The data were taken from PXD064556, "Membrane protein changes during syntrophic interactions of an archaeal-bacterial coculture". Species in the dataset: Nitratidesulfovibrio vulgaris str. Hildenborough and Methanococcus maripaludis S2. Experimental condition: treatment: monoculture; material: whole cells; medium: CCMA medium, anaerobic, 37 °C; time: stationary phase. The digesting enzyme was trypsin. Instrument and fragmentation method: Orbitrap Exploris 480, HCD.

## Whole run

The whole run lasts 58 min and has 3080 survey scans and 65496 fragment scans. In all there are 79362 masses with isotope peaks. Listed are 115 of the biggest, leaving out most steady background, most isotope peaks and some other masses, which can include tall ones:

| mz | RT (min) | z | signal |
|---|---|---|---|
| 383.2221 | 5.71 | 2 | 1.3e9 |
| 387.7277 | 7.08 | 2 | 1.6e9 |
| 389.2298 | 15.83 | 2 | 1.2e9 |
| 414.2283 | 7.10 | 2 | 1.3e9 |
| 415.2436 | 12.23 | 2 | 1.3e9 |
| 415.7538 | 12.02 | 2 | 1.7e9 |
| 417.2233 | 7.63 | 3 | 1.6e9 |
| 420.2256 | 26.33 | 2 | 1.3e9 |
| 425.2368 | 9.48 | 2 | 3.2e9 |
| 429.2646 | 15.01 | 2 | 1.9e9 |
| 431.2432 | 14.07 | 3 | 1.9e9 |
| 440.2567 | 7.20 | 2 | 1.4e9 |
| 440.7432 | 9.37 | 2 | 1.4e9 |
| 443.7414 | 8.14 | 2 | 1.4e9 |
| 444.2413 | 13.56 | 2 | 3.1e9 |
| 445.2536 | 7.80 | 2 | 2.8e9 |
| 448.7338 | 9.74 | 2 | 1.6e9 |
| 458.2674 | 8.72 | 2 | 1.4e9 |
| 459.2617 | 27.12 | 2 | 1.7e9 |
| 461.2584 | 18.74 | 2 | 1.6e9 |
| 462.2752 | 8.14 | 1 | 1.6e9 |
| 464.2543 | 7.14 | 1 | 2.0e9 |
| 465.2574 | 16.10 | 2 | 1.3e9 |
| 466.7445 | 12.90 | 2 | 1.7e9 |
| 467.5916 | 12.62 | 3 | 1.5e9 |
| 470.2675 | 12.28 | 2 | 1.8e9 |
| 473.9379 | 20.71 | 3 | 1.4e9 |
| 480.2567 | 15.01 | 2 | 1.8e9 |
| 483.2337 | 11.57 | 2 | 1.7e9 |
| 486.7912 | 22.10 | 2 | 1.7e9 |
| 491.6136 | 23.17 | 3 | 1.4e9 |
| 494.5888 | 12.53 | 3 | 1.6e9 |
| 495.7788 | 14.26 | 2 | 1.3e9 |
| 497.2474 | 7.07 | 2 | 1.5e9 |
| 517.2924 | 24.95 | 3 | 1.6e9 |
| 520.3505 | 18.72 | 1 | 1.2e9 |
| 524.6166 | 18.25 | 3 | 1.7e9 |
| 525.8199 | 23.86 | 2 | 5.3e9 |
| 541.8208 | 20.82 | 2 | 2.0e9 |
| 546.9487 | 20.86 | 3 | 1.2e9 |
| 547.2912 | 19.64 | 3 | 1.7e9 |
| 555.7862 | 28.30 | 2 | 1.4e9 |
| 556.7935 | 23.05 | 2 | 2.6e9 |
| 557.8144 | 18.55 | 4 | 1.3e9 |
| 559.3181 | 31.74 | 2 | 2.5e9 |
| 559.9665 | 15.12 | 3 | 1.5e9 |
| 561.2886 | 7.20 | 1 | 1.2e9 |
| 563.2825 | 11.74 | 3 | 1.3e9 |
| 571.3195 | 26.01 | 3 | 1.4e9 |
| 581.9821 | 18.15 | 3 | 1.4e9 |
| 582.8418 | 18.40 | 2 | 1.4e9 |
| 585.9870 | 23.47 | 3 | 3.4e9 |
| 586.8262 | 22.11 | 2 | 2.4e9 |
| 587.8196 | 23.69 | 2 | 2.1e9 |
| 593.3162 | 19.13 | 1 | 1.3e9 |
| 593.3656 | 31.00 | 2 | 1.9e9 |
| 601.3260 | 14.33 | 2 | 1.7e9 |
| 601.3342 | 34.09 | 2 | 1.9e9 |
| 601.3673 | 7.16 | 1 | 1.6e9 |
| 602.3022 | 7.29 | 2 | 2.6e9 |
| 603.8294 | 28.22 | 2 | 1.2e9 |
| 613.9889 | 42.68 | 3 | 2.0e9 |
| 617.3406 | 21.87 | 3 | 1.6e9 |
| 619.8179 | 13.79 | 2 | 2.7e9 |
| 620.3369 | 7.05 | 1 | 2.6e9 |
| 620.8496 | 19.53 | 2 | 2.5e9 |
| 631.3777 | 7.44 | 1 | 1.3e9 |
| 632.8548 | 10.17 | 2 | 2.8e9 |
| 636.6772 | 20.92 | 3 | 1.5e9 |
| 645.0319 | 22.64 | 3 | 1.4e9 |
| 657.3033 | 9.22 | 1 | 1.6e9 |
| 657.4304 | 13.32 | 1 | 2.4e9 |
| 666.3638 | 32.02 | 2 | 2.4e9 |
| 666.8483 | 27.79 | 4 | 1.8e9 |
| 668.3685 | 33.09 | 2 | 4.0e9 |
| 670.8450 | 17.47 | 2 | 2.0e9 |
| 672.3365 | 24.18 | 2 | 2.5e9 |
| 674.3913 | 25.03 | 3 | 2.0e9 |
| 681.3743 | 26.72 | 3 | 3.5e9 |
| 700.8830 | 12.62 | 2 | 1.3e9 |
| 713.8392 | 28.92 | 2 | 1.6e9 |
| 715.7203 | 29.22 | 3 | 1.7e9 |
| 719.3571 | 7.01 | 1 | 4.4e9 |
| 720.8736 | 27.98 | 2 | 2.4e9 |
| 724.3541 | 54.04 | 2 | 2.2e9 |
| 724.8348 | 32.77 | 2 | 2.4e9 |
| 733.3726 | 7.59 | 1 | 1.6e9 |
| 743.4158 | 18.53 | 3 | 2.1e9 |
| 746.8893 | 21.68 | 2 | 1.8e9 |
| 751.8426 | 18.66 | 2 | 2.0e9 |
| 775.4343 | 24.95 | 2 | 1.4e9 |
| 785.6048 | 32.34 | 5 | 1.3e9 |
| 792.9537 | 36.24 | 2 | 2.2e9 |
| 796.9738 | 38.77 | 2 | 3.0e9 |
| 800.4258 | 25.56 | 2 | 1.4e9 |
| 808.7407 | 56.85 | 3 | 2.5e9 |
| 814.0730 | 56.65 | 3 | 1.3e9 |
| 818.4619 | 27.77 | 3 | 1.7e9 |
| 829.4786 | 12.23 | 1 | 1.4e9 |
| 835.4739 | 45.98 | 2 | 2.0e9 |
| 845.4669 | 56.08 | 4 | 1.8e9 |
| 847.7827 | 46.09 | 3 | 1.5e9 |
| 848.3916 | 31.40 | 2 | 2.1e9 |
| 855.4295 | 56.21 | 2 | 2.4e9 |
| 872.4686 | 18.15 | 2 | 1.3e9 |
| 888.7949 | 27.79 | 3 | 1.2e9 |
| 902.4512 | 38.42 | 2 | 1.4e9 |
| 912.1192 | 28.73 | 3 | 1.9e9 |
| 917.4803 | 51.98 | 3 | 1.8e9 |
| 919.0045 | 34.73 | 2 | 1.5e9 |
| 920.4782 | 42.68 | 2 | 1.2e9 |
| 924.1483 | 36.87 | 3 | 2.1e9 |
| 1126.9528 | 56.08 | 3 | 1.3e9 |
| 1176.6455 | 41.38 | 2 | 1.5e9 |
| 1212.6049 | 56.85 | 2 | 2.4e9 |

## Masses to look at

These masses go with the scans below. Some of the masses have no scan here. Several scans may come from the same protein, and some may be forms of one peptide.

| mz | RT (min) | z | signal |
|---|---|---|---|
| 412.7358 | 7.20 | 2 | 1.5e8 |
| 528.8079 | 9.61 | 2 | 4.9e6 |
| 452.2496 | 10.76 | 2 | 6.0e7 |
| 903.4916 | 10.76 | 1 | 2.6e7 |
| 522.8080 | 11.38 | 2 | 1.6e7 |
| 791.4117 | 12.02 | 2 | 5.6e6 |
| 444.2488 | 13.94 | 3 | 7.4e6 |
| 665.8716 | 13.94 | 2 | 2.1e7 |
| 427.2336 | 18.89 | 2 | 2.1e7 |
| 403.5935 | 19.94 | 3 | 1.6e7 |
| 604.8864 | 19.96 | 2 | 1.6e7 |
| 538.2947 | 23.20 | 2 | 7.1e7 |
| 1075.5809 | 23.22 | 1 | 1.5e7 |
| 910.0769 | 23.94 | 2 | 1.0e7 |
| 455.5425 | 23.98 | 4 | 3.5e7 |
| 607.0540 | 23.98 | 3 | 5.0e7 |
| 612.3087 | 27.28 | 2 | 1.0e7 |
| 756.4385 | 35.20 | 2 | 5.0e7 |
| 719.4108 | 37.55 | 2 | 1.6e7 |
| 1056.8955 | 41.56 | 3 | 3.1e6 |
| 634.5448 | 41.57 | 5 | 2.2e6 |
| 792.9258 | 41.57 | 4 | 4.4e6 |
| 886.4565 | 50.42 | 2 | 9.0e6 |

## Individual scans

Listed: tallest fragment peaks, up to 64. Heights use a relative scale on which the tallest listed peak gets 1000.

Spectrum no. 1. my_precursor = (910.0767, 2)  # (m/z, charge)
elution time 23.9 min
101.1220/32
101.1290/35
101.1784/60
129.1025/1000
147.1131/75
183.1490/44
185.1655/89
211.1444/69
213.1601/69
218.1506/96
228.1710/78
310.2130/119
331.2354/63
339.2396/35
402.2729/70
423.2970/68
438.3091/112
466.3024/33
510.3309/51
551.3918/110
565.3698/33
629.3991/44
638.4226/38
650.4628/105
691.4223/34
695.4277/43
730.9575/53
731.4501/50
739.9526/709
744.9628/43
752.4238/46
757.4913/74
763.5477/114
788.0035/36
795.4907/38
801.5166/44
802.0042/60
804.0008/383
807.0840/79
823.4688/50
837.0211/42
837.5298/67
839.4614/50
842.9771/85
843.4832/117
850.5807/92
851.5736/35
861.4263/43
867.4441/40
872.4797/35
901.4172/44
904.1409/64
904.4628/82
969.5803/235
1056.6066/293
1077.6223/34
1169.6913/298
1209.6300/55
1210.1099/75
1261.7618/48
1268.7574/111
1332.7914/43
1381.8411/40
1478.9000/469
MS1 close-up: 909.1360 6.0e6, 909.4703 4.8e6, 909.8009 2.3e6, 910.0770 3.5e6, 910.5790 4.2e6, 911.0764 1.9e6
Possible peptides:
- LVKPLVLSPDKGAVALAK | 99%
Peak assignments: 129.1025 (y1-H2O), 147.1131 (y1), 183.1490 (PL-CO internal), 185.1655 (a2), 211.1444 (PL internal), 213.1601 (b2), 218.1506 (y2), 228.1710 (VK internal), 310.2130 (PLV internal), 331.2354 (y3), 339.2396 (KPL internal), 402.2729 (y4), 423.2970 (PLVL internal), 438.3091 (b4), 510.3309 (PLVLS internal), 551.3918 (b5), 629.3991 (y7), 650.4628 (b6), 691.4223 (y14++), 739.9526 (y15++), 744.9628 (b15++), 757.4913 (y8), 763.5477 (b7), 795.4907 (y16-NH3++), 804.0008 (y16++), 837.0211 (b17++), 837.5298 (b17++ 13C), 850.5807 (b8), 969.5803 (y10), 1056.6066 (y11), 1169.6913 (y12), 1268.7574 (y13), 1381.8411 (y14), 1478.9000 (y15)

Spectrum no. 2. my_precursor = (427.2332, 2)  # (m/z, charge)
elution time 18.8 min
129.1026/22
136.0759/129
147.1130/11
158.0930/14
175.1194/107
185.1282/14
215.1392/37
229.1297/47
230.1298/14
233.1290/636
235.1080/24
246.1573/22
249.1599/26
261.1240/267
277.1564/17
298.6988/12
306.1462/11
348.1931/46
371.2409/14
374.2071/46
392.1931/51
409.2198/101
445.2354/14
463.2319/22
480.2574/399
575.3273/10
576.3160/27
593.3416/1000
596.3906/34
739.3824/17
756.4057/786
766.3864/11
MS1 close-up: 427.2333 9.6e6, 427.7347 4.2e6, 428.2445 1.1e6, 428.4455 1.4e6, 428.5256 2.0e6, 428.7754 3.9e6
Possible peptides:
- PYLAYAR | 99%
Peak assignments: 136.0759 (immonium Y), 158.0930 (y1-NH3), 175.1194 (y1), 185.1282 (LA internal), 229.1297 (y2-NH3), 233.1290 (a2), 235.1080 (AY internal), 246.1573 (y2), 249.1599 (YL-CO internal), 261.1240 (b2), 277.1564 (YL internal), 306.1462 (AYA internal), 348.1931 (YLA internal), 374.2071 (b3), 392.1931 (y3-NH3), 409.2198 (y3), 463.2319 (y4-NH3), 480.2574 (y4), 576.3160 (y5-NH3), 593.3416 (y5), 739.3824 (y6-NH3), 756.4057 (y6)

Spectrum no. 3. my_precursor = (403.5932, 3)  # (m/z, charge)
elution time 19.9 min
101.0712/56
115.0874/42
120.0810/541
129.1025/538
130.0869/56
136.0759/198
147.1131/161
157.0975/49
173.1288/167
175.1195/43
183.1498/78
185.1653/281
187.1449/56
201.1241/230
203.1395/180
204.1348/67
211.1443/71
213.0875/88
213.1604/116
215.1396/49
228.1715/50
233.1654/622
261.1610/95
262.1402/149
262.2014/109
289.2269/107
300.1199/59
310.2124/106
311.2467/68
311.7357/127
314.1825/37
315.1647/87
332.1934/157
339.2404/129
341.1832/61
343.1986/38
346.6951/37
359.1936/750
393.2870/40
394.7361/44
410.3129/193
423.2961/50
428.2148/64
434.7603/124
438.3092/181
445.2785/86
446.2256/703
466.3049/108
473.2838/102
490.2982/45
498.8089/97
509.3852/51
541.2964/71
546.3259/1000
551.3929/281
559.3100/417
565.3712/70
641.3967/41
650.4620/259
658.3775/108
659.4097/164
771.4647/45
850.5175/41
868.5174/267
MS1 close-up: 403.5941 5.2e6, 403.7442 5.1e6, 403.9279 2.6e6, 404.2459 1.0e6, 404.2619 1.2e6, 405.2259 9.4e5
Relative to scan 1, the neutral mass is about 610.38 Da lighter. Shared peaks include that scan's b2, b4, b5, b6 and y1. Moved by the same mass: scan 1's y10 to 359.1936 (y3 here), y11 to 446.2256 (y4 here), y12 to 559.3100 (y5 here), y13 to 658.3775 (y6 here), y14 to 771.4647 (y7 here).
Possible peptides:
- LVKPLVLSPDK | 99%
Peak assignments: 129.1025 (y1-H2O), 130.0869 (y1-NH3), 147.1131 (y1), 173.1288 (LS-CO internal), 185.1653 (a2), 201.1241 (LS internal), 211.1443 (b4-NH3++), 213.0875 (PD internal), 213.1604 (b2), 228.1715 (VK internal), 262.1402 (y2), 300.1199 (SPD internal), 310.2124 (PLV internal), 339.2404 (KPL internal), 341.1832 (y3-H2O), 359.1936 (y3), 410.3129 (a4), 423.2961 (PLVL internal), 428.2148 (y4-H2O), 434.7603 (y8++), 438.3092 (b4), 446.2256 (y4), 490.2982 (y9-NH3++), 498.8089 (y9++), 541.2964 (y5-H2O), 551.3929 (b5), 559.3100 (y5), 650.4620 (b6), 658.3775 (y6), 771.4647 (y7), 868.5174 (y8)
Looks chimeric with: FITLQGK [z=2] - 204.1348 (y2), 261.1610 (b2), 332.1934 (y3), 445.2785 (y4), 546.3259 (y5), 659.4097 (y6)

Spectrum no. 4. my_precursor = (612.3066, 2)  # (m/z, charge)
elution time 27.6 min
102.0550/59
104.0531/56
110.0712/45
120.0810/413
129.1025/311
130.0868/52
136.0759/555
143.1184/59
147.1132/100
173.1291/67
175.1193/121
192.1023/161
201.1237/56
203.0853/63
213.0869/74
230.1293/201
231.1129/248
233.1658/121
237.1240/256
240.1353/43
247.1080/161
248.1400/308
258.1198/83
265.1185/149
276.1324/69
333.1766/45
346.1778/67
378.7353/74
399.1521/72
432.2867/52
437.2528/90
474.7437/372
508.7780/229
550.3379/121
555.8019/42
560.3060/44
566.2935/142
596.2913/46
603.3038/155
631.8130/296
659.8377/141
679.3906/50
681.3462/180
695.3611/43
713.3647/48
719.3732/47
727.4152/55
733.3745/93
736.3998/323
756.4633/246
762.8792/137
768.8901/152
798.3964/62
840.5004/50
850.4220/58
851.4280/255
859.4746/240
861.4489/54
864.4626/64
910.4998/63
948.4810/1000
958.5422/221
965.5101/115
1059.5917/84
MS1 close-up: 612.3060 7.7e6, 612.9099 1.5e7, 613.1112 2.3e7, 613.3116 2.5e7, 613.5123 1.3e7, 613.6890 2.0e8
Possible peptides:
- QFPDGEIYVR | 99%
Peak assignments: 102.0550 (immonium E), 120.0810 (immonium F), 136.0759 (immonium Y), 175.1193 (y1), 213.0869 (PD internal), 248.1400 (a2), 276.1324 (b2), 399.1521 (PDGE internal), 437.2528 (y3), 474.7437 (y8++), 550.3379 (y4), 603.3038 (parent-H2O++), 719.3732 (y6-NH3), 736.3998 (y6), 851.4280 (y7), 948.4810 (y8)

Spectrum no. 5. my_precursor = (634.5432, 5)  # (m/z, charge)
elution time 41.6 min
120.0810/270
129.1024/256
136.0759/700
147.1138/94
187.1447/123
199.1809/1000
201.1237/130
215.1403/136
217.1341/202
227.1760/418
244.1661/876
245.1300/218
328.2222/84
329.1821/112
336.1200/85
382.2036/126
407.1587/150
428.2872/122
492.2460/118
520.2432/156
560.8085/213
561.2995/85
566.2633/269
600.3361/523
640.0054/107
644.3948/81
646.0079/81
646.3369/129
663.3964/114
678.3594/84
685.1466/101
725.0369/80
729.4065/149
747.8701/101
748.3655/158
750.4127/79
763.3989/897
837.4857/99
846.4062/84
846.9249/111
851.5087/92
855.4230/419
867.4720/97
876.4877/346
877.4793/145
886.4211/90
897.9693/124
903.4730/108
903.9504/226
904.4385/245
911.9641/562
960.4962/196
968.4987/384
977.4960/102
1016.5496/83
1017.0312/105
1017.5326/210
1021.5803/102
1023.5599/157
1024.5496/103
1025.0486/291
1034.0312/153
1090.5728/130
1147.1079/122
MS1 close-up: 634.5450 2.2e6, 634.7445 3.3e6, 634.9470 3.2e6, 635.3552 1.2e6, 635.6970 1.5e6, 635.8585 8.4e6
Possible peptides:
- IITINPHETHIKEFFDIPFIYGDAIPK | 90%
Peak assignments: 120.0810 (immonium F), 129.1024 (y1-H2O), 136.0759 (immonium Y), 147.1138 (y1), 187.1447 (IT-CO internal), 199.1809 (a2), 215.1403 (IT internal), 217.1341 (PF-CO internal), 227.1760 (b2), 244.1661 (y2), 245.1300 (PF internal), 328.2222 (b3), 329.1821 (TIN internal), 336.1200 (YGD internal), 382.2036 (y7++), 407.1587 (YGDA internal), 428.2872 (y4), 560.8085 (y10++), 600.3361 (y6), 646.0079 (b16+++), 646.3369 (b16+++ 13C), 763.3989 (y7), 876.4877 (y8), 968.4987 (b16++), 1023.5599 (y9), 1025.0486 (b17++), 1147.1079 (b19++)

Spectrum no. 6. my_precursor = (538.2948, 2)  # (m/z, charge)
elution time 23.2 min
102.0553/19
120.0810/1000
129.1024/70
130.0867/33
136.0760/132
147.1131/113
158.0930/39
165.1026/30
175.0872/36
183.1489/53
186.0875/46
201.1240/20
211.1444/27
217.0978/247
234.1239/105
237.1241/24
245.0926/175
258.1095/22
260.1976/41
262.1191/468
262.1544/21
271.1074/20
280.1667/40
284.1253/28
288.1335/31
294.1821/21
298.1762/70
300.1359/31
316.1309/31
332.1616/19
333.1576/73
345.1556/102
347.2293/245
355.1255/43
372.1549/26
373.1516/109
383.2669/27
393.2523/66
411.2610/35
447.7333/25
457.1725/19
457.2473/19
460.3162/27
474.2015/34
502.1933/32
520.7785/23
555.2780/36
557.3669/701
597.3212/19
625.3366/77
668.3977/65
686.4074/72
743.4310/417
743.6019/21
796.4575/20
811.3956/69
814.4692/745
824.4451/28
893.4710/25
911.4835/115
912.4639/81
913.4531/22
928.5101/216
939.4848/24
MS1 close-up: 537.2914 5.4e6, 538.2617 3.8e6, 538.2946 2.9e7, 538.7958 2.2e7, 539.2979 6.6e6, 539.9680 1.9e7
Possible peptides:
- FNAGEPISIK | 99%
Peak assignments: 102.0553 (immonium E), 120.0810 (immonium F), 129.1024 (y1-H2O), 130.0867 (y1-NH3), 147.1131 (y1), 158.0930 (NA-CO internal), 183.1489 (PI-CO internal), 186.0875 (NA internal), 201.1240 (IS internal), 211.1444 (PI internal), 234.1239 (a2), 245.0926 (b2-NH3), 258.1095 (AGE internal), 260.1976 (y2), 262.1191 (b2), 280.1667 (PIS-H2O internal), 284.1253 (GEP internal), 298.1762 (PIS internal), 316.1309 (b3-NH3), 333.1576 (b3), 347.2293 (y3), 372.1549 (NAGE internal), 373.1516 (b4-NH3), 411.2610 (PISI internal), 460.3162 (y4), 502.1933 (b5-NH3), 557.3669 (y5), 668.3977 (y6-H2O), 686.4074 (y6), 743.4310 (y7), 796.4575 (y8-H2O), 814.4692 (y8), 911.4835 (y9-NH3), 928.5101 (y9)

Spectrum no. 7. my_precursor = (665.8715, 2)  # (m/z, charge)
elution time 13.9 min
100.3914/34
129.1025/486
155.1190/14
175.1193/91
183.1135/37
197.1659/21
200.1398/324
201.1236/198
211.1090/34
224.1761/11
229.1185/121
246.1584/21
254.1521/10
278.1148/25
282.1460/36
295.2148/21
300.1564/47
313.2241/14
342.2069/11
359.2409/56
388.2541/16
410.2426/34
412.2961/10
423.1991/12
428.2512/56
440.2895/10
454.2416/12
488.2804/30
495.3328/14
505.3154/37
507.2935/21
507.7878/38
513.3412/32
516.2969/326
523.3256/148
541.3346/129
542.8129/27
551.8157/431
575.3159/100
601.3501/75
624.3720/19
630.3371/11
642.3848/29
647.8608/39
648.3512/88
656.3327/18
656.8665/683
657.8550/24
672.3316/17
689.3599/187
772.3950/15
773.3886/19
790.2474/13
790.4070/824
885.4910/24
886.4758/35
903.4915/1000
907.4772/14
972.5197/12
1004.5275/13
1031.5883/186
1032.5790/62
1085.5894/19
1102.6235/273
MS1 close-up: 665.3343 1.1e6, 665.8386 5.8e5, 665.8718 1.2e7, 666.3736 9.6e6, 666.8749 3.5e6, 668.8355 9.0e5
Possible peptides:
- EVAKLTNSELAR | 99%
Peak assignments: 175.1193 (y1), 200.1398 (AK internal), 201.1236 (a2), 211.1090 (b2-H2O), 229.1185 (b2), 246.1584 (y2), 282.1460 (b3-H2O), 300.1564 (b3), 313.2241 (AKL internal), 359.2409 (y3), 410.2426 (b4-H2O), 412.2961 (VAKL internal), 428.2512 (b4), 488.2804 (y4), 507.2935 (y9-H2O++), 507.7878 (y9-NH3++), 513.3412 (a5), 516.2969 (y9++), 523.3256 (b5-H2O), 541.3346 (b5), 542.8129 (y10-H2O++), 551.8157 (y10++), 575.3159 (y5), 601.3501 (y11++), 624.3720 (b6-H2O), 642.3848 (b6), 656.8665 (parent-H2O++), 672.3316 (y6-NH3), 689.3599 (y6), 772.3950 (y7-H2O), 790.4070 (y7), 903.4915 (y8), 1031.5883 (y9), 1085.5894 (b10), 1102.6235 (y10)

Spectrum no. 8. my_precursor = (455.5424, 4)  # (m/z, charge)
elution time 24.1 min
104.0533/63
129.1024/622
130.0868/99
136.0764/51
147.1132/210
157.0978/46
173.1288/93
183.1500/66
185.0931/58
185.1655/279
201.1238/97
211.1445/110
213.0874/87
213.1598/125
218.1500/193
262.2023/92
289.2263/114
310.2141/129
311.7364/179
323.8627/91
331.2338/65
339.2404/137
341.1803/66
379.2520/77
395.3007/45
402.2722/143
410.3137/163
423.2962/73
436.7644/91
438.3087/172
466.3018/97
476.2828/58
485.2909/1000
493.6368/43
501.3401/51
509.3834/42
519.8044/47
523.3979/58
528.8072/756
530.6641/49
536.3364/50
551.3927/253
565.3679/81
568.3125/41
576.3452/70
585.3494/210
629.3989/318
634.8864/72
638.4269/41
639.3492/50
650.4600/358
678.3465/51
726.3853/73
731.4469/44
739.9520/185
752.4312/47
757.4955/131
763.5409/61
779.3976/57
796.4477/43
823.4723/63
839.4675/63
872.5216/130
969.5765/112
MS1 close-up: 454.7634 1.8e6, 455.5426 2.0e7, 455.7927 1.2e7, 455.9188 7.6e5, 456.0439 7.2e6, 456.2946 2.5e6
The same neutral mass as scan 1, at another charge and at about the same time. Recurring here: that scan's y1, y2, y3, y4, y7, y8, y10 and y15++.
Possible peptides:
- LVKPLVLSPDKGAVALAK | 99%
Peak assignments: 129.1024 (y1-H2O), 130.0868 (y1-NH3), 147.1132 (y1), 157.0978 (SP-CO internal), 185.0931 (SP internal), 185.1655 (a2), 201.1238 (y2-NH3), 211.1445 (b4-NH3++), 213.0874 (PD internal), 213.1598 (b2), 218.1500 (y2), 310.2141 (PLV internal), 323.8627 (y10+++), 331.2338 (y3), 339.2404 (KPL internal), 341.1803 (PDK internal), 379.2520 (y8++), 402.2722 (y4), 410.3137 (a4), 423.2962 (PLVL internal), 436.7644 (y9++), 438.3087 (b4), 476.2828 (y10-H2O++), 485.2909 (y10++), 493.6368 (y15+++), 501.3401 (y5), 519.8044 (y11-H2O++), 523.3979 (a5), 528.8072 (y11++), 536.3364 (y16+++), 551.3927 (b5), 568.3125 (PDKGAV internal), 576.3452 (y12-H2O++), 585.3494 (y12++), 629.3989 (y7), 634.8864 (y13++), 650.4600 (b6), 739.9520 (y15++), 757.4955 (y8), 763.5409 (b7), 872.5216 (y9), 969.5765 (y10)

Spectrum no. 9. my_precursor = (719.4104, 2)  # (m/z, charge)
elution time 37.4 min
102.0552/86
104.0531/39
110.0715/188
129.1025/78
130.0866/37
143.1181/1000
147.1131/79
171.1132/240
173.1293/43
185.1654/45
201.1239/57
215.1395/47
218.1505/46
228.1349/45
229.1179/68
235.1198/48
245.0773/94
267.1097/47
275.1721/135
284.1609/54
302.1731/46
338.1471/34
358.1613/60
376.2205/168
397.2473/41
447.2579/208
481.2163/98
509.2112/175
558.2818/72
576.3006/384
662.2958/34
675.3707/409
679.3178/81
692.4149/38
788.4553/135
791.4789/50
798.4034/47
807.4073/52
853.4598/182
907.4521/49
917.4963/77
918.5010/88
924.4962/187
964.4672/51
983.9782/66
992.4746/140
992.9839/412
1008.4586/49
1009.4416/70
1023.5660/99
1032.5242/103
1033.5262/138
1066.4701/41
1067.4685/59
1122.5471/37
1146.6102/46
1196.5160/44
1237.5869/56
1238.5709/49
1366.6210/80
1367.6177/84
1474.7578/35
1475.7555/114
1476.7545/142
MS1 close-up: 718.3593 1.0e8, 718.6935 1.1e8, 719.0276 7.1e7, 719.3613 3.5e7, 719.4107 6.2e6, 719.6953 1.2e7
Possible peptides:
- SITLVAPYLAYAR | 90%
Peak assignments: 173.1293 (a2), 201.1239 (b2), 284.1609 (b3-H2O), 302.1731 (b3), 397.2473 (b4-H2O), 853.4598 (y7), 924.4962 (y8), 1023.5660 (y9)
Looks chimeric with: GLGNAEHPTMLDELVEATGAK [z=3] - 147.1131 (y1), 171.1132 (b2), 218.1505 (y2), 228.1349 (b3), 275.1721 (y3), 376.2205 (y4), 447.2579 (y5), 576.3006 (y6), 675.3707 (y7), 679.3178 (b7), 788.4553 (y8), 917.4963 (y9), 1008.4586 (b10), 1032.5242 (y10), 1474.7578 (y14)

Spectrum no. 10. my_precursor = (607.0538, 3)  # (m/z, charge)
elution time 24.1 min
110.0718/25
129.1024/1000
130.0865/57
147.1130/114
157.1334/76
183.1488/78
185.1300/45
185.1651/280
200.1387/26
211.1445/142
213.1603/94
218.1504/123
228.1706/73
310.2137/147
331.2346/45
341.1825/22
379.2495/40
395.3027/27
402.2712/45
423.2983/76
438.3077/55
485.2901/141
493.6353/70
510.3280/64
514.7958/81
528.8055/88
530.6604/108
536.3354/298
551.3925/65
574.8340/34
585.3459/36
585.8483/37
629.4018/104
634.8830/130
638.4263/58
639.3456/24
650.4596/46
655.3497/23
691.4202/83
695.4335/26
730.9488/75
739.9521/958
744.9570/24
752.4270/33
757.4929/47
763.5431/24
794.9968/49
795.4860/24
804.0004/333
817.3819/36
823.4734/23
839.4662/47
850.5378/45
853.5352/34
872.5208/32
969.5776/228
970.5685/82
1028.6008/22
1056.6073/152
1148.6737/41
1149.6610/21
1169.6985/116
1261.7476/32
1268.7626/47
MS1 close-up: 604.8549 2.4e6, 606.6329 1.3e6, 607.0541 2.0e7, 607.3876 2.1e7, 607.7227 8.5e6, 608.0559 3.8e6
The same neutral mass as scan 1, in a different charge state and at about the same time. Shared peaks include scan 1's y8, y10, y11, y12, y13, y14++, y15++ and y16++.
Possible peptides:
- LVKPLVLSPDKGAVALAK | 99%
Peak assignments: 129.1024 (y1-H2O), 130.0865 (y1-NH3), 147.1130 (y1), 157.1334 (AL-CO internal), 185.1300 (AL internal), 185.1651 (a2), 200.1387 (y2-H2O), 211.1445 (b4-NH3++), 213.1603 (b2), 218.1504 (y2), 228.1706 (VK internal), 310.2137 (PLV internal), 331.2346 (y3), 341.1825 (PDK internal), 379.2495 (y8++), 402.2712 (y4), 423.2983 (PLVL internal), 438.3077 (b4), 485.2901 (y10++), 493.6353 (y15+++), 510.3280 (PLVLS internal), 528.8055 (y11++), 536.3354 (y16+++), 551.3925 (b5), 585.3459 (y12++), 585.8483 (y12++ 13C), 629.4018 (y7), 634.8830 (y13++), 650.4596 (b6), 691.4202 (y14++), 730.9488 (y15-H2O++), 739.9521 (y15++), 744.9570 (b15++), 757.4929 (y8), 763.5431 (b7), 794.9968 (y16-H2O++), 795.4860 (y16-NH3++), 804.0004 (y16++), 853.5352 (y17++), 872.5208 (y9), 969.5776 (y10), 1056.6073 (y11), 1169.6985 (y12), 1268.7626 (y13)

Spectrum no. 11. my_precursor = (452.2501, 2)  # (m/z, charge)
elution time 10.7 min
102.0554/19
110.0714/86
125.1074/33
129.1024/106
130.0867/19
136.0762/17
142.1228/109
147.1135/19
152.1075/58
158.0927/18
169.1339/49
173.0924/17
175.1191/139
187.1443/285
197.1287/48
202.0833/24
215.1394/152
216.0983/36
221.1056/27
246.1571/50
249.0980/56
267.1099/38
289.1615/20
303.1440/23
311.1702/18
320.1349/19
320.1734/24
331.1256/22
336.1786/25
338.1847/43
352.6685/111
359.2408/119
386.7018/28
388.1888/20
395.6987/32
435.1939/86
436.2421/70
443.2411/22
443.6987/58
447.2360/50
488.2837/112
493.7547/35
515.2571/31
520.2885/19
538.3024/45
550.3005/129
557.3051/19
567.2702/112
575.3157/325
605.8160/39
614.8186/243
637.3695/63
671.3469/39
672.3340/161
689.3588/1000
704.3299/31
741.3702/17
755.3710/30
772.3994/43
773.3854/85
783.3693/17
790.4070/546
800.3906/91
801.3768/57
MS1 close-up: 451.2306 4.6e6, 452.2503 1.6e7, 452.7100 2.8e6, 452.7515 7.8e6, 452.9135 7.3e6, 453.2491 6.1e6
Compared with scan 7, the neutral mass is about 427.24 Da lighter. The peaks in common include scan 7's y1, y2, y3, y4, y5, y6 and y7. Moved by the same mass: scan 7's b6 to 215.1394 (b2 here).
Possible peptides:
- LTNSELAR | 99%
Peak assignments: 102.0554 (immonium E), 158.0927 (y1-NH3), 175.1191 (y1), 187.1443 (a2), 197.1287 (b2-H2O), 202.0833 (NS internal), 215.1394 (b2), 216.0983 (TN internal), 246.1571 (y2), 311.1702 (b3-H2O), 331.1256 (NSE internal), 336.1786 (y6-H2O++), 359.2408 (y3), 386.7018 (y7-H2O++), 443.2411 (parent-H2O++), 488.2837 (y4), 557.3051 (y5-H2O), 575.3157 (y5), 671.3469 (y6-H2O), 672.3340 (y6-NH3), 689.3588 (y6), 772.3994 (y7-H2O), 773.3854 (y7-NH3), 790.4070 (y7)

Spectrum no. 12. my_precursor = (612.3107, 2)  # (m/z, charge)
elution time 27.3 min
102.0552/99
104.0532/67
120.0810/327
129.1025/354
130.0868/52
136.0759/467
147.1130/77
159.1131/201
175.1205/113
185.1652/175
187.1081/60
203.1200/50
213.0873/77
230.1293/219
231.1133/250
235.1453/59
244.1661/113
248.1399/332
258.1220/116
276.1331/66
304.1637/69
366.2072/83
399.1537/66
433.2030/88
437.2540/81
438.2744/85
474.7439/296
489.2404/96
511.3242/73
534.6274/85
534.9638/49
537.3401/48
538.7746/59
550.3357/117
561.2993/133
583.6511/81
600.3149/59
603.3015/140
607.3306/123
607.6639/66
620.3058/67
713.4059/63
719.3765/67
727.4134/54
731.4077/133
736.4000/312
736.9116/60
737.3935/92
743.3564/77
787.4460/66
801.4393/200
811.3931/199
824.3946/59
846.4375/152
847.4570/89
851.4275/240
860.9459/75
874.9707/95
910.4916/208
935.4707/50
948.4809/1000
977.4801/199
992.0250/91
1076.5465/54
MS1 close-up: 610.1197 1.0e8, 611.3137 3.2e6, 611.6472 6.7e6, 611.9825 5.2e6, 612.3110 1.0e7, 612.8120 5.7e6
Same precursor as scan 4 and at about the same time. Shared peaks include that scan's b2, y1, y3, y4, y6, y7, y8 and y8++.
Possible peptides:
- QFPDGEIYVR | 99%
Peak assignments: 102.0552 (immonium E), 120.0810 (immonium F), 136.0759 (immonium Y), 175.1205 (y1), 213.0873 (PD internal), 248.1399 (a2), 258.1220 (b2-H2O), 276.1331 (b2), 399.1537 (PDGE internal), 437.2540 (y3), 474.7439 (y8++), 550.3357 (y4), 603.3015 (parent-H2O++), 719.3765 (y6-NH3), 736.4000 (y6), 851.4275 (y7), 948.4809 (y8)

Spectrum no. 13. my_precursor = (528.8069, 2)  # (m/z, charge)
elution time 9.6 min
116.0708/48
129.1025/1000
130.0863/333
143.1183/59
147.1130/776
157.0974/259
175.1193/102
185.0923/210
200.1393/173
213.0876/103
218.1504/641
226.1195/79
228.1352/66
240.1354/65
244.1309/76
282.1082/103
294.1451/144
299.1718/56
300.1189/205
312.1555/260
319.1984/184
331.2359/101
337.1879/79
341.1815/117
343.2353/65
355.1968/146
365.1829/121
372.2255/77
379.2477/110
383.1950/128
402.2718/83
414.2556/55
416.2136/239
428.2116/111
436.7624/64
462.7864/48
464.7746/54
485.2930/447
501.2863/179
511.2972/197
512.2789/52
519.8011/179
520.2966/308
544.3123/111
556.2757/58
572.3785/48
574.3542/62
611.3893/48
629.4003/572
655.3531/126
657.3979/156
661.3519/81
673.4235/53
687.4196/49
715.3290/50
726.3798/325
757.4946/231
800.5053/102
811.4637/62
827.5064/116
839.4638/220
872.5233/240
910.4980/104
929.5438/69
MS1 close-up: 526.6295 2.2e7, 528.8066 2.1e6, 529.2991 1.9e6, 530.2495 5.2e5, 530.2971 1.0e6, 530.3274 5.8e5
Against scan 1, this peptide measures about 762.54 Da lighter. Shared peaks include scan 1's y1, y2, y3, y4, y7 and y8.
Possible peptides:
- SPDKGAVALAK | 99%
Peak assignments: 129.1025 (y1-H2O), 130.0863 (y1-NH3), 147.1130 (y1), 157.0974 (a2), 185.0923 (b2), 200.1393 (y2-H2O), 213.0876 (PD internal), 218.1504 (y2), 228.1352 (GAV internal), 244.1309 (DK internal), 282.1082 (b3-H2O), 299.1718 (GAVA internal), 300.1189 (b3), 331.2359 (y3), 341.1815 (PDK internal), 379.2477 (y8++), 402.2718 (y4), 428.2116 (b4), 436.7624 (y9++), 485.2930 (y10++), 519.8011 (parent-H2O++), 520.2966 (parent-NH3++), 556.2757 (b6), 572.3785 (y6), 629.4003 (y7), 726.3798 (b8), 757.4946 (y8), 811.4637 (a9), 839.4638 (b9), 872.5233 (y9), 910.4980 (b10)

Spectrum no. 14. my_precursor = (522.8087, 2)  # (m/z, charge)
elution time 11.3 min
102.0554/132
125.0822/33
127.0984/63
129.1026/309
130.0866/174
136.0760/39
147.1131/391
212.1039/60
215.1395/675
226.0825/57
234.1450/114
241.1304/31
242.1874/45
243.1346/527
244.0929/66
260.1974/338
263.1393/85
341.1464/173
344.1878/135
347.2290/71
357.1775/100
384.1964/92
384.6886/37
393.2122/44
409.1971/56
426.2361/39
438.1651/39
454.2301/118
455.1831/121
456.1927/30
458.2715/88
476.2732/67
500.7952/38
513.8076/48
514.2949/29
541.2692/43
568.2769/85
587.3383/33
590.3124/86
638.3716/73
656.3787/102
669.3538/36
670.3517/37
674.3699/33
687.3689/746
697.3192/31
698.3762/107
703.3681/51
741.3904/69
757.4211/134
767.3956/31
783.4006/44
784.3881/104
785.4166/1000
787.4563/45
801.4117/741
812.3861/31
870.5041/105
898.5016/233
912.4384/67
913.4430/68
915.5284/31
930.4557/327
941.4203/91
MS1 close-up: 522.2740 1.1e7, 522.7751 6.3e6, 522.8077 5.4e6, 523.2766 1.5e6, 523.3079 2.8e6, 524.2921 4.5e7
Possible peptides:
- TRISPTEIK | 99%
Peak assignments: 102.0554 (immonium E), 129.1026 (y1-H2O), 130.0866 (y1-NH3), 147.1131 (y1), 241.1304 (b2-NH3), 242.1874 (y2-H2O), 260.1974 (y2), 393.2122 (b7++), 458.2715 (b4), 514.2949 (parent-NH3++), 587.3383 (y5), 656.3787 (b6), 674.3699 (y6), 757.4211 (a7), 785.4166 (b7), 787.4563 (y7), 870.5041 (a8), 898.5016 (b8)
Looks chimeric with: IENPNEISK [z=2] - 234.1450 (y2), 243.1346 (b2), 347.2290 (y3), 357.1775 (b3), 454.2301 (b4), 476.2732 (y4), 568.2769 (b5), 590.3124 (y5), 687.3689 (y6), 697.3192 (b6), 801.4117 (y7), 930.4557 (y8)

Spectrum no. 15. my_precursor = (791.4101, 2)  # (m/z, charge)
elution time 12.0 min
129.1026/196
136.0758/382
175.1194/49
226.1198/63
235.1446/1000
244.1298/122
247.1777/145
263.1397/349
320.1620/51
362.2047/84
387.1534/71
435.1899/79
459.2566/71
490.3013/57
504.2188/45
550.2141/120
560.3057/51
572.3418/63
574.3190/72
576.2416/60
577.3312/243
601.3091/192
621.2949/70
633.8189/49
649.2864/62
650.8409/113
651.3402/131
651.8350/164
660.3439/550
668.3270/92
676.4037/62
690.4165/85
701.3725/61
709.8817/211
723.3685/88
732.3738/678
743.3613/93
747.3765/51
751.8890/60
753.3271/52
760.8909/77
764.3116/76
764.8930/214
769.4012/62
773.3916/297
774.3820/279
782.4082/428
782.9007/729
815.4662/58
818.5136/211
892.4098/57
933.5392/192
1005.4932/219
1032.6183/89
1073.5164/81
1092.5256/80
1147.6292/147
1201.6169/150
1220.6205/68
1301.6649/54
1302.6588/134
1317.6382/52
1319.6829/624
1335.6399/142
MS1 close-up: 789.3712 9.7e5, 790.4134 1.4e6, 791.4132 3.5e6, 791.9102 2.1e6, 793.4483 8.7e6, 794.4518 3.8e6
Possible peptides: unidentified

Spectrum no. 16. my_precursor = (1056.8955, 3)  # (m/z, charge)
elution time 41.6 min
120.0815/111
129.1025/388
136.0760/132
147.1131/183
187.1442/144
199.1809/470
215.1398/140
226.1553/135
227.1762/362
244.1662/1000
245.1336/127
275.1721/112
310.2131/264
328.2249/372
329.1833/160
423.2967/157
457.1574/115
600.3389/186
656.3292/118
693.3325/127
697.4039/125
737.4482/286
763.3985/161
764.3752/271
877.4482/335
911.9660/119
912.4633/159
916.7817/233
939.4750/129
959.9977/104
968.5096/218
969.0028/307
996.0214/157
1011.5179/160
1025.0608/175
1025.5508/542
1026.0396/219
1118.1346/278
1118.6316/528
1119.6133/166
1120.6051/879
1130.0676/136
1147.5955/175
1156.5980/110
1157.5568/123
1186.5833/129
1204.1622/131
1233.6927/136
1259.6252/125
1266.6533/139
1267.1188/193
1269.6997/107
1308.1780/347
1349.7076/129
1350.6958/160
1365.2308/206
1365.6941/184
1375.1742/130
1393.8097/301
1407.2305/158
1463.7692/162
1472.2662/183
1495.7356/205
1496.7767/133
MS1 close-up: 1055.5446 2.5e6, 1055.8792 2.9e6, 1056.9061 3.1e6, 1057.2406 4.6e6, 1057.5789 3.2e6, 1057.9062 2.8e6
The same neutral mass as scan 5, in a different charge state and at about the same time. The peaks in common include scan 5's b2, b3, b16++, b17++, y1, y2, y6 and y7.
Possible peptides:
- IITINPHETHIKEFFDIPFIYGDAIPK | 90%
Peak assignments: 120.0815 (immonium F), 129.1025 (y1-H2O), 136.0760 (immonium Y), 147.1131 (y1), 199.1809 (a2), 226.1553 (y2-H2O), 227.1762 (b2), 244.1662 (y2), 310.2131 (b3-H2O), 328.2249 (b3), 329.1833 (TIN internal), 423.2967 (b4-H2O), 600.3389 (y6), 763.3985 (y7), 877.4482 (y15-H2O++), 959.9977 (b16-NH3++), 968.5096 (b16++), 969.0028 (b16++ 13C), 1025.0608 (b17++), 1120.6051 (y10), 1233.6927 (y11), 1269.6997 (b11)

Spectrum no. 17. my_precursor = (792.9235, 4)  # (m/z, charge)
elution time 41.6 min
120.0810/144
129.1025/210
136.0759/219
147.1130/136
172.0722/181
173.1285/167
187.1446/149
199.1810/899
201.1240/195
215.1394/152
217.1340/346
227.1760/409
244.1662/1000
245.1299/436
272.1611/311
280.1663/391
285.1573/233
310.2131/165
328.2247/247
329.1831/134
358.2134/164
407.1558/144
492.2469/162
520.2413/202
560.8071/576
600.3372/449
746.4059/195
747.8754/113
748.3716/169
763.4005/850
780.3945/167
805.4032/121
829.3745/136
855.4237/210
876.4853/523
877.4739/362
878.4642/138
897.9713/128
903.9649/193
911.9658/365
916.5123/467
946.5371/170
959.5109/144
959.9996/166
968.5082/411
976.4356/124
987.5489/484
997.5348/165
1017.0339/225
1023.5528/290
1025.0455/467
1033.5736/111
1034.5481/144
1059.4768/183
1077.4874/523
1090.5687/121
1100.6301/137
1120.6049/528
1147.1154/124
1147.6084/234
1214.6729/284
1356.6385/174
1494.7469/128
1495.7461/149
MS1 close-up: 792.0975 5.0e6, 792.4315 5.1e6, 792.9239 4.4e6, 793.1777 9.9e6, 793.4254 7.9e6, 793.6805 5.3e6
The same neutral mass as scan 16, at another charge and at about the same time. The peaks in common include scan 16's b3, b16++, b17++, y1, y2, y6, y7 and y10.
Possible peptides:
- IITINPHETHIKEFFDIPFIYGDAIPK | 90%
Peak assignments: 120.0810 (immonium F), 129.1025 (y1-H2O), 136.0759 (immonium Y), 147.1130 (y1), 187.1446 (IT-CO internal), 199.1810 (a2), 215.1394 (IT internal), 217.1340 (PF-CO internal), 227.1760 (b2), 244.1662 (y2), 245.1299 (PF internal), 272.1611 (y5++), 310.2131 (b3-H2O), 328.2247 (b3), 329.1831 (TIN internal), 358.2134 (IPF internal), 407.1558 (YGDA internal), 560.8071 (y10++), 600.3372 (y6), 763.4005 (y7), 876.4853 (y8), 959.9996 (b16-NH3++), 968.5082 (b16++), 1023.5528 (y9), 1025.0455 (b17++), 1120.6049 (y10), 1147.1154 (b19++), 1147.6084 (b19++ 13C)

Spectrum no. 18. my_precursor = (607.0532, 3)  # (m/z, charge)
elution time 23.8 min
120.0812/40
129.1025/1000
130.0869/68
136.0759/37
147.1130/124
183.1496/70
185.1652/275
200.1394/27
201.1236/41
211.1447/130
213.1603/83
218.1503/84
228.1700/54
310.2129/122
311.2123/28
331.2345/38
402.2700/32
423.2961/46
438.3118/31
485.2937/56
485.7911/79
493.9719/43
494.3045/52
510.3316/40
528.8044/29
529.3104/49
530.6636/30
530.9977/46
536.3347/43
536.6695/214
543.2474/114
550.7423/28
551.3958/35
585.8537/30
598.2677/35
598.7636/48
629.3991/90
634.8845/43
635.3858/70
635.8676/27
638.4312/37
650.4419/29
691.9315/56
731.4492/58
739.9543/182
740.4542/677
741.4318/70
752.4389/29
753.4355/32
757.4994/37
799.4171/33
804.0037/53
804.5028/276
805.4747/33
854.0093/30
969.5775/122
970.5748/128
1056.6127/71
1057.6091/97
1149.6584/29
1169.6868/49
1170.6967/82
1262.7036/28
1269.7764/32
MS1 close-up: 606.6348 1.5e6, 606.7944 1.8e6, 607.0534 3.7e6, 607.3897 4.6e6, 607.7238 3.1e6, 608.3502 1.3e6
Same neutral mass as scan 1, in a different charge state and at about the same time. The peaks in common include that scan's y4, y7, y8, y10, y11, y12, y15++ and y16++.
Possible peptides:
- LVKPLVLSPDKGAVALAK | 99%
Peak assignments: 129.1025 (y1-H2O), 130.0869 (y1-NH3), 147.1130 (y1), 185.1652 (a2), 200.1394 (y2-H2O), 201.1236 (y2-NH3), 211.1447 (b4-NH3++), 213.1603 (b2), 218.1503 (y2), 228.1700 (VK internal), 310.2129 (PLV internal), 331.2345 (y3), 402.2700 (y4), 423.2961 (PLVL internal), 438.3118 (b4), 485.2937 (y10++), 510.3316 (PLVLS internal), 528.8044 (y11++), 536.3347 (y16+++), 551.3958 (b5), 629.3991 (y7), 634.8845 (y13++), 731.4492 (y15-NH3++), 739.9543 (y15++), 740.4542 (y8-NH3), 757.4994 (y8), 804.0037 (y16++), 969.5775 (y10), 970.5748 (y10 13C), 1056.6127 (y11), 1169.6868 (y12)

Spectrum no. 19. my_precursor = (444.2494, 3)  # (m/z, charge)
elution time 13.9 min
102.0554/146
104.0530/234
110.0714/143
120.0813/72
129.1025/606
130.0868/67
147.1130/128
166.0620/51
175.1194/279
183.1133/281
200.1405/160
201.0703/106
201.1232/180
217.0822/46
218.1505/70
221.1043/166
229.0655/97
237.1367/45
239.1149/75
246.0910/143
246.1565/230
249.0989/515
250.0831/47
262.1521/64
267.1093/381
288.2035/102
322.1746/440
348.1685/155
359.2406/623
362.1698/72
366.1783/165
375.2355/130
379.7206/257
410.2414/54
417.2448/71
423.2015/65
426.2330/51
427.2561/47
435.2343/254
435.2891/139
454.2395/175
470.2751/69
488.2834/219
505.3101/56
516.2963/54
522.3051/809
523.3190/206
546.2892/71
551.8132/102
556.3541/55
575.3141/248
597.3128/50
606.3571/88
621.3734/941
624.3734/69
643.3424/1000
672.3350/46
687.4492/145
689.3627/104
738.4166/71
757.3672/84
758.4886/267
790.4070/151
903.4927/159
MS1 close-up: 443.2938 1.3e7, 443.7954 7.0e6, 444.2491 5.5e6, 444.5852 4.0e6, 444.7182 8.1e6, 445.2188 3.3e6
The same neutral mass as scan 7, at another charge and at about the same time. Recurring here: that scan's y3, y4, y5, y6, y7, y8, y9++ and y10++.
Possible peptides:
- EVAKLTNSELAR | 99%
Peak assignments: 102.0554 (a1), 175.1194 (y1), 201.1232 (a2), 246.1565 (y2), 359.2406 (y3), 410.2414 (b4-H2O), 470.2751 (y4-H2O), 488.2834 (y4), 516.2963 (y9++), 523.3190 (b5-H2O), 551.8132 (y10++), 575.3141 (y5), 624.3734 (b6-H2O), 672.3350 (y6-NH3), 689.3627 (y6), 738.4166 (b7-H2O), 790.4070 (y7), 903.4927 (y8)
Looks chimeric with: EHVFLSR [z=2] - 262.1521 (y2), 267.1093 (b2), 366.1783 (b3), 375.2355 (y3), 522.3051 (y4), 621.3734 (y5)

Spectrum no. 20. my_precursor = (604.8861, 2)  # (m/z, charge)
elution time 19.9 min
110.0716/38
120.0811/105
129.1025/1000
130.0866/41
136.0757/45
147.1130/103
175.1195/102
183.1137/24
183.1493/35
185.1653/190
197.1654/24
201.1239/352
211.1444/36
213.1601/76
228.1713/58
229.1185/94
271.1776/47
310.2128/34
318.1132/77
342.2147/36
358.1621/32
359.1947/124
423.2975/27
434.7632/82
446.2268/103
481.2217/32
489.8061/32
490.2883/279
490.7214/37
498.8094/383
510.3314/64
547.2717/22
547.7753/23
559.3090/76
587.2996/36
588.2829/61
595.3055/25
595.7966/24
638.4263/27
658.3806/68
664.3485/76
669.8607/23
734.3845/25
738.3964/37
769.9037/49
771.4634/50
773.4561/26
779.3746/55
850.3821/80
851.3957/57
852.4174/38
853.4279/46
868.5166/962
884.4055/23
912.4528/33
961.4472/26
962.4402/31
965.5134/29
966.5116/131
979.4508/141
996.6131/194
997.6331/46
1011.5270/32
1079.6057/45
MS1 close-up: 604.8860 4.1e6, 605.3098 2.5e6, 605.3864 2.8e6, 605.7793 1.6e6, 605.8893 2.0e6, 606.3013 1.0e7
Same neutral mass as scan 3, at another charge and at about the same time. Shared peaks include scan 3's y3, y4, y5, y6, y7, y8, y8++ and y9++.
Possible peptides:
- LVKPLVLSPDK | 99%
Peak assignments: 129.1025 (y1-H2O), 130.0866 (y1-NH3), 147.1130 (y1), 183.1137 (LS-H2O internal), 183.1493 (PL-CO internal), 185.1653 (a2), 201.1239 (LS internal), 211.1444 (PL internal), 213.1601 (b2), 228.1713 (VK internal), 310.2128 (PLV internal), 359.1947 (y3), 423.2975 (PLVL internal), 434.7632 (y8++), 446.2268 (y4), 489.8061 (y9-H2O++), 498.8094 (y9++), 510.3314 (PLVLS internal), 559.3090 (y5), 658.3806 (y6), 771.4634 (y7), 868.5166 (y8), 996.6131 (y9)

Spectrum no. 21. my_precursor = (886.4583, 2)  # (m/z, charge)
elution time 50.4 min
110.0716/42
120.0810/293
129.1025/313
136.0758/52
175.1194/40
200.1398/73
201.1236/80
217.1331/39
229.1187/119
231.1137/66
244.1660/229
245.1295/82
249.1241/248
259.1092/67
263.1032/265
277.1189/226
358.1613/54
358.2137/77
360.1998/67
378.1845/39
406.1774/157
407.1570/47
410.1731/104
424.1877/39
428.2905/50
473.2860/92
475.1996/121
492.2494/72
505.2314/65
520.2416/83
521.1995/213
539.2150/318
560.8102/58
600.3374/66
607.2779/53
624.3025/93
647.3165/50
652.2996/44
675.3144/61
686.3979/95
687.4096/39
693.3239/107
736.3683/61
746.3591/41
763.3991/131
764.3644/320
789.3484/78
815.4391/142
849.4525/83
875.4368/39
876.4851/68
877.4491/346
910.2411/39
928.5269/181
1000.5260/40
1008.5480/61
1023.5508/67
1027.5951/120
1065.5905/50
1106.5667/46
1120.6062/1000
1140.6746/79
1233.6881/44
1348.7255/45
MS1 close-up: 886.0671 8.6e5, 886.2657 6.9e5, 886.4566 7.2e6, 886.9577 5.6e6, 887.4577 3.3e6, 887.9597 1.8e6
Against scan 16, the neutral mass is about 1396.76 Da lighter. Shared peaks include that scan's y2, y6, y7, y10 and y11.
Possible peptides:
- EFFDIPFIYGDAIPK | 99%
Peak assignments: 120.0810 (immonium F), 129.1025 (y1-H2O), 136.0758 (immonium Y), 201.1236 (DI-CO internal), 217.1331 (PF-CO internal), 229.1187 (DI internal), 244.1660 (y2), 245.1295 (PF internal), 249.1241 (a2), 259.1092 (b2-H2O), 263.1032 (FD internal), 277.1189 (b2), 358.2137 (IPF internal), 406.1774 (b3-H2O), 407.1570 (YGDA internal), 410.1731 (FFD internal), 424.1877 (b3), 428.2905 (y4), 521.1995 (b4-H2O), 539.2150 (b4), 560.8102 (y10++), 600.3374 (y6), 624.3025 (a5), 652.2996 (b5), 693.3239 (PFIYGD internal), 763.3991 (y7), 876.4851 (y8), 877.4491 (parent-H2O++), 1023.5508 (y9), 1120.6062 (y10), 1233.6881 (y11), 1348.7255 (y12)

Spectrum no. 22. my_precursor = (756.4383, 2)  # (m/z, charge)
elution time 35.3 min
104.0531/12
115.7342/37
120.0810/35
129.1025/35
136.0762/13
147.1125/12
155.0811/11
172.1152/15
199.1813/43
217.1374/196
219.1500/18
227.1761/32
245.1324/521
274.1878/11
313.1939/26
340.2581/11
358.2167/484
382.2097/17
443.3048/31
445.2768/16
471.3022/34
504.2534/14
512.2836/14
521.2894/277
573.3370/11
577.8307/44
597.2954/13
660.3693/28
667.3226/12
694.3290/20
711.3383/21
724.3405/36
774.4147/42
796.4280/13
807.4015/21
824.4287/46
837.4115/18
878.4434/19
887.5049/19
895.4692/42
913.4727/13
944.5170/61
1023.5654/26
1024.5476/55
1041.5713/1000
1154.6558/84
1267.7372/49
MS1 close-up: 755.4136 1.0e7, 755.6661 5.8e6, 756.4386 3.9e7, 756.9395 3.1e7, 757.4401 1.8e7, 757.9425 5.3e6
Possible peptides:
- MIIIPGLNSQNLAK | 99%
Peak assignments: 104.0531 (immonium M), 129.1025 (y1-H2O), 147.1125 (y1), 155.0811 (PG internal), 199.1813 (II-CO internal), 217.1374 (a2), 227.1761 (II internal), 245.1324 (b2), 340.2581 (III internal), 358.2167 (b3), 382.2097 (PGLN internal), 443.3048 (a4), 445.2768 (y4), 471.3022 (b4), 512.2836 (y10-H2O++), 521.2894 (y10++), 573.3370 (y5), 577.8307 (y11++), 660.3693 (y6), 774.4147 (y7), 887.5049 (y8), 944.5170 (y9), 1023.5654 (y10-H2O), 1024.5476 (y10-NH3), 1041.5713 (y10), 1154.6558 (y11), 1267.7372 (y12)

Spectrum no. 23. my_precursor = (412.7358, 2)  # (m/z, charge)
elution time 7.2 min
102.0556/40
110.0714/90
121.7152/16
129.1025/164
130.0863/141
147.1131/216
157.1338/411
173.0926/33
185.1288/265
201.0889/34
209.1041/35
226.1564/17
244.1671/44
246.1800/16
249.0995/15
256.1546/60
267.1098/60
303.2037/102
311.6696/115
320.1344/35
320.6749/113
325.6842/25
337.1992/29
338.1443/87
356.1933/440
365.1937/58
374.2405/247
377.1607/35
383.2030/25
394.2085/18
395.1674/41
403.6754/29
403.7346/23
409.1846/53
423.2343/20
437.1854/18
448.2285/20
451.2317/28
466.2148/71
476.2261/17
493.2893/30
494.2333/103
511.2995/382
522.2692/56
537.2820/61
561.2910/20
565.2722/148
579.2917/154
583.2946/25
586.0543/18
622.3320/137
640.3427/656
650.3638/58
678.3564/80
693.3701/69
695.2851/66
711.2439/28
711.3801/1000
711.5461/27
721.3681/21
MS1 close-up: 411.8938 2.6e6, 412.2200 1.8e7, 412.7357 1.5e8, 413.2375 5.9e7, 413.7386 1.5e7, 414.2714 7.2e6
Possible peptides:
- LAEHAGVK | 99%
Peak assignments: 102.0556 (immonium E), 110.0714 (immonium H), 129.1025 (y1-H2O), 130.0863 (y1-NH3), 147.1131 (y1), 157.1338 (a2), 173.0926 (AE-CO internal), 185.1288 (b2), 201.0889 (AE internal), 209.1041 (HA internal), 246.1800 (y2), 249.0995 (EH-H2O internal), 256.1546 (y5++), 267.1098 (EH internal), 303.2037 (y3), 311.6696 (y6-H2O++), 320.1344 (AEH-H2O internal), 320.6749 (y6++), 338.1443 (AEH internal), 356.1933 (y7++), 365.1937 (HAGV internal), 374.2405 (y4), 395.1674 (EHAG internal), 403.7346 (parent-H2O++), 409.1846 (AEHA internal), 423.2343 (a4), 451.2317 (b4), 511.2995 (y5), 522.2692 (b5), 579.2917 (b6), 622.3320 (y6-H2O), 640.3427 (y6), 650.3638 (a7), 678.3564 (b7), 693.3701 (y7-H2O), 711.3801 (y7)

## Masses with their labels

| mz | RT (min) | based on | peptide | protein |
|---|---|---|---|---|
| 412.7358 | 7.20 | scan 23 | LAEHAGVK | prsA |
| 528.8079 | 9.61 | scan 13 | SPDKGAVALAK | prsA |
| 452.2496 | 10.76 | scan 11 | LTNSELAR | prsA |
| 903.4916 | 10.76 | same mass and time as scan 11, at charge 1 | LTNSELAR | prsA |
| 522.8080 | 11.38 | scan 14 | TRISPTEIK | prsA |
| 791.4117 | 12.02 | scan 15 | unassigned | - |
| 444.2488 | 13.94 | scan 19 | EVAKLTNSELAR | prsA |
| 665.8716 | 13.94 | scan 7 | EVAKLTNSELAR | prsA |
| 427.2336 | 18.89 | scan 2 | PYLAYAR | prsA |
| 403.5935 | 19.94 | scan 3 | LVKPLVLSPDK | prsA |
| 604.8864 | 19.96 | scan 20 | LVKPLVLSPDK | prsA |
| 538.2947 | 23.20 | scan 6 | FNAGEPISIK | prsA |
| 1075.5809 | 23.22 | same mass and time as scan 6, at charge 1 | FNAGEPISIK | prsA |
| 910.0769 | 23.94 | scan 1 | LVKPLVLSPDKGAVALAK | prsA |
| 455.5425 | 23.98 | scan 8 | LVKPLVLSPDKGAVALAK | prsA |
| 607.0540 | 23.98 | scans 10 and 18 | LVKPLVLSPDKGAVALAK | prsA |
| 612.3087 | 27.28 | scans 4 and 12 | QFPDGEIYVR | prsA |
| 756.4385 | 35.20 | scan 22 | MIIIPGLNSQNLAK | prsA |
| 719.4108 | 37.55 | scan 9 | SITLVAPYLAYAR | prsA |
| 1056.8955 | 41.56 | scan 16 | IITINPHETHIKEFFDIPFIYGDAIPK | prsA |
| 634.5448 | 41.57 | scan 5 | IITINPHETHIKEFFDIPFIYGDAIPK | prsA |
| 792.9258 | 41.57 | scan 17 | IITINPHETHIKEFFDIPFIYGDAIPK | prsA |
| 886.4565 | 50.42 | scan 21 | EFFDIPFIYGDAIPK | prsA |

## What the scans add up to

- Scans 1, 2, 3, 4, 5, 6, 7, 8, 9, 10, 11, 12, 13, 14, 16, 17, 18, 19, 20, 21, 22 and 23: 14 peptides of Ribose-phosphate pyrophosphokinase (prsA, Q6M061). These scans cover residues 1-26, 31-40, 80-92, 97-106, 119-171 and 187-195 of its 287 residues.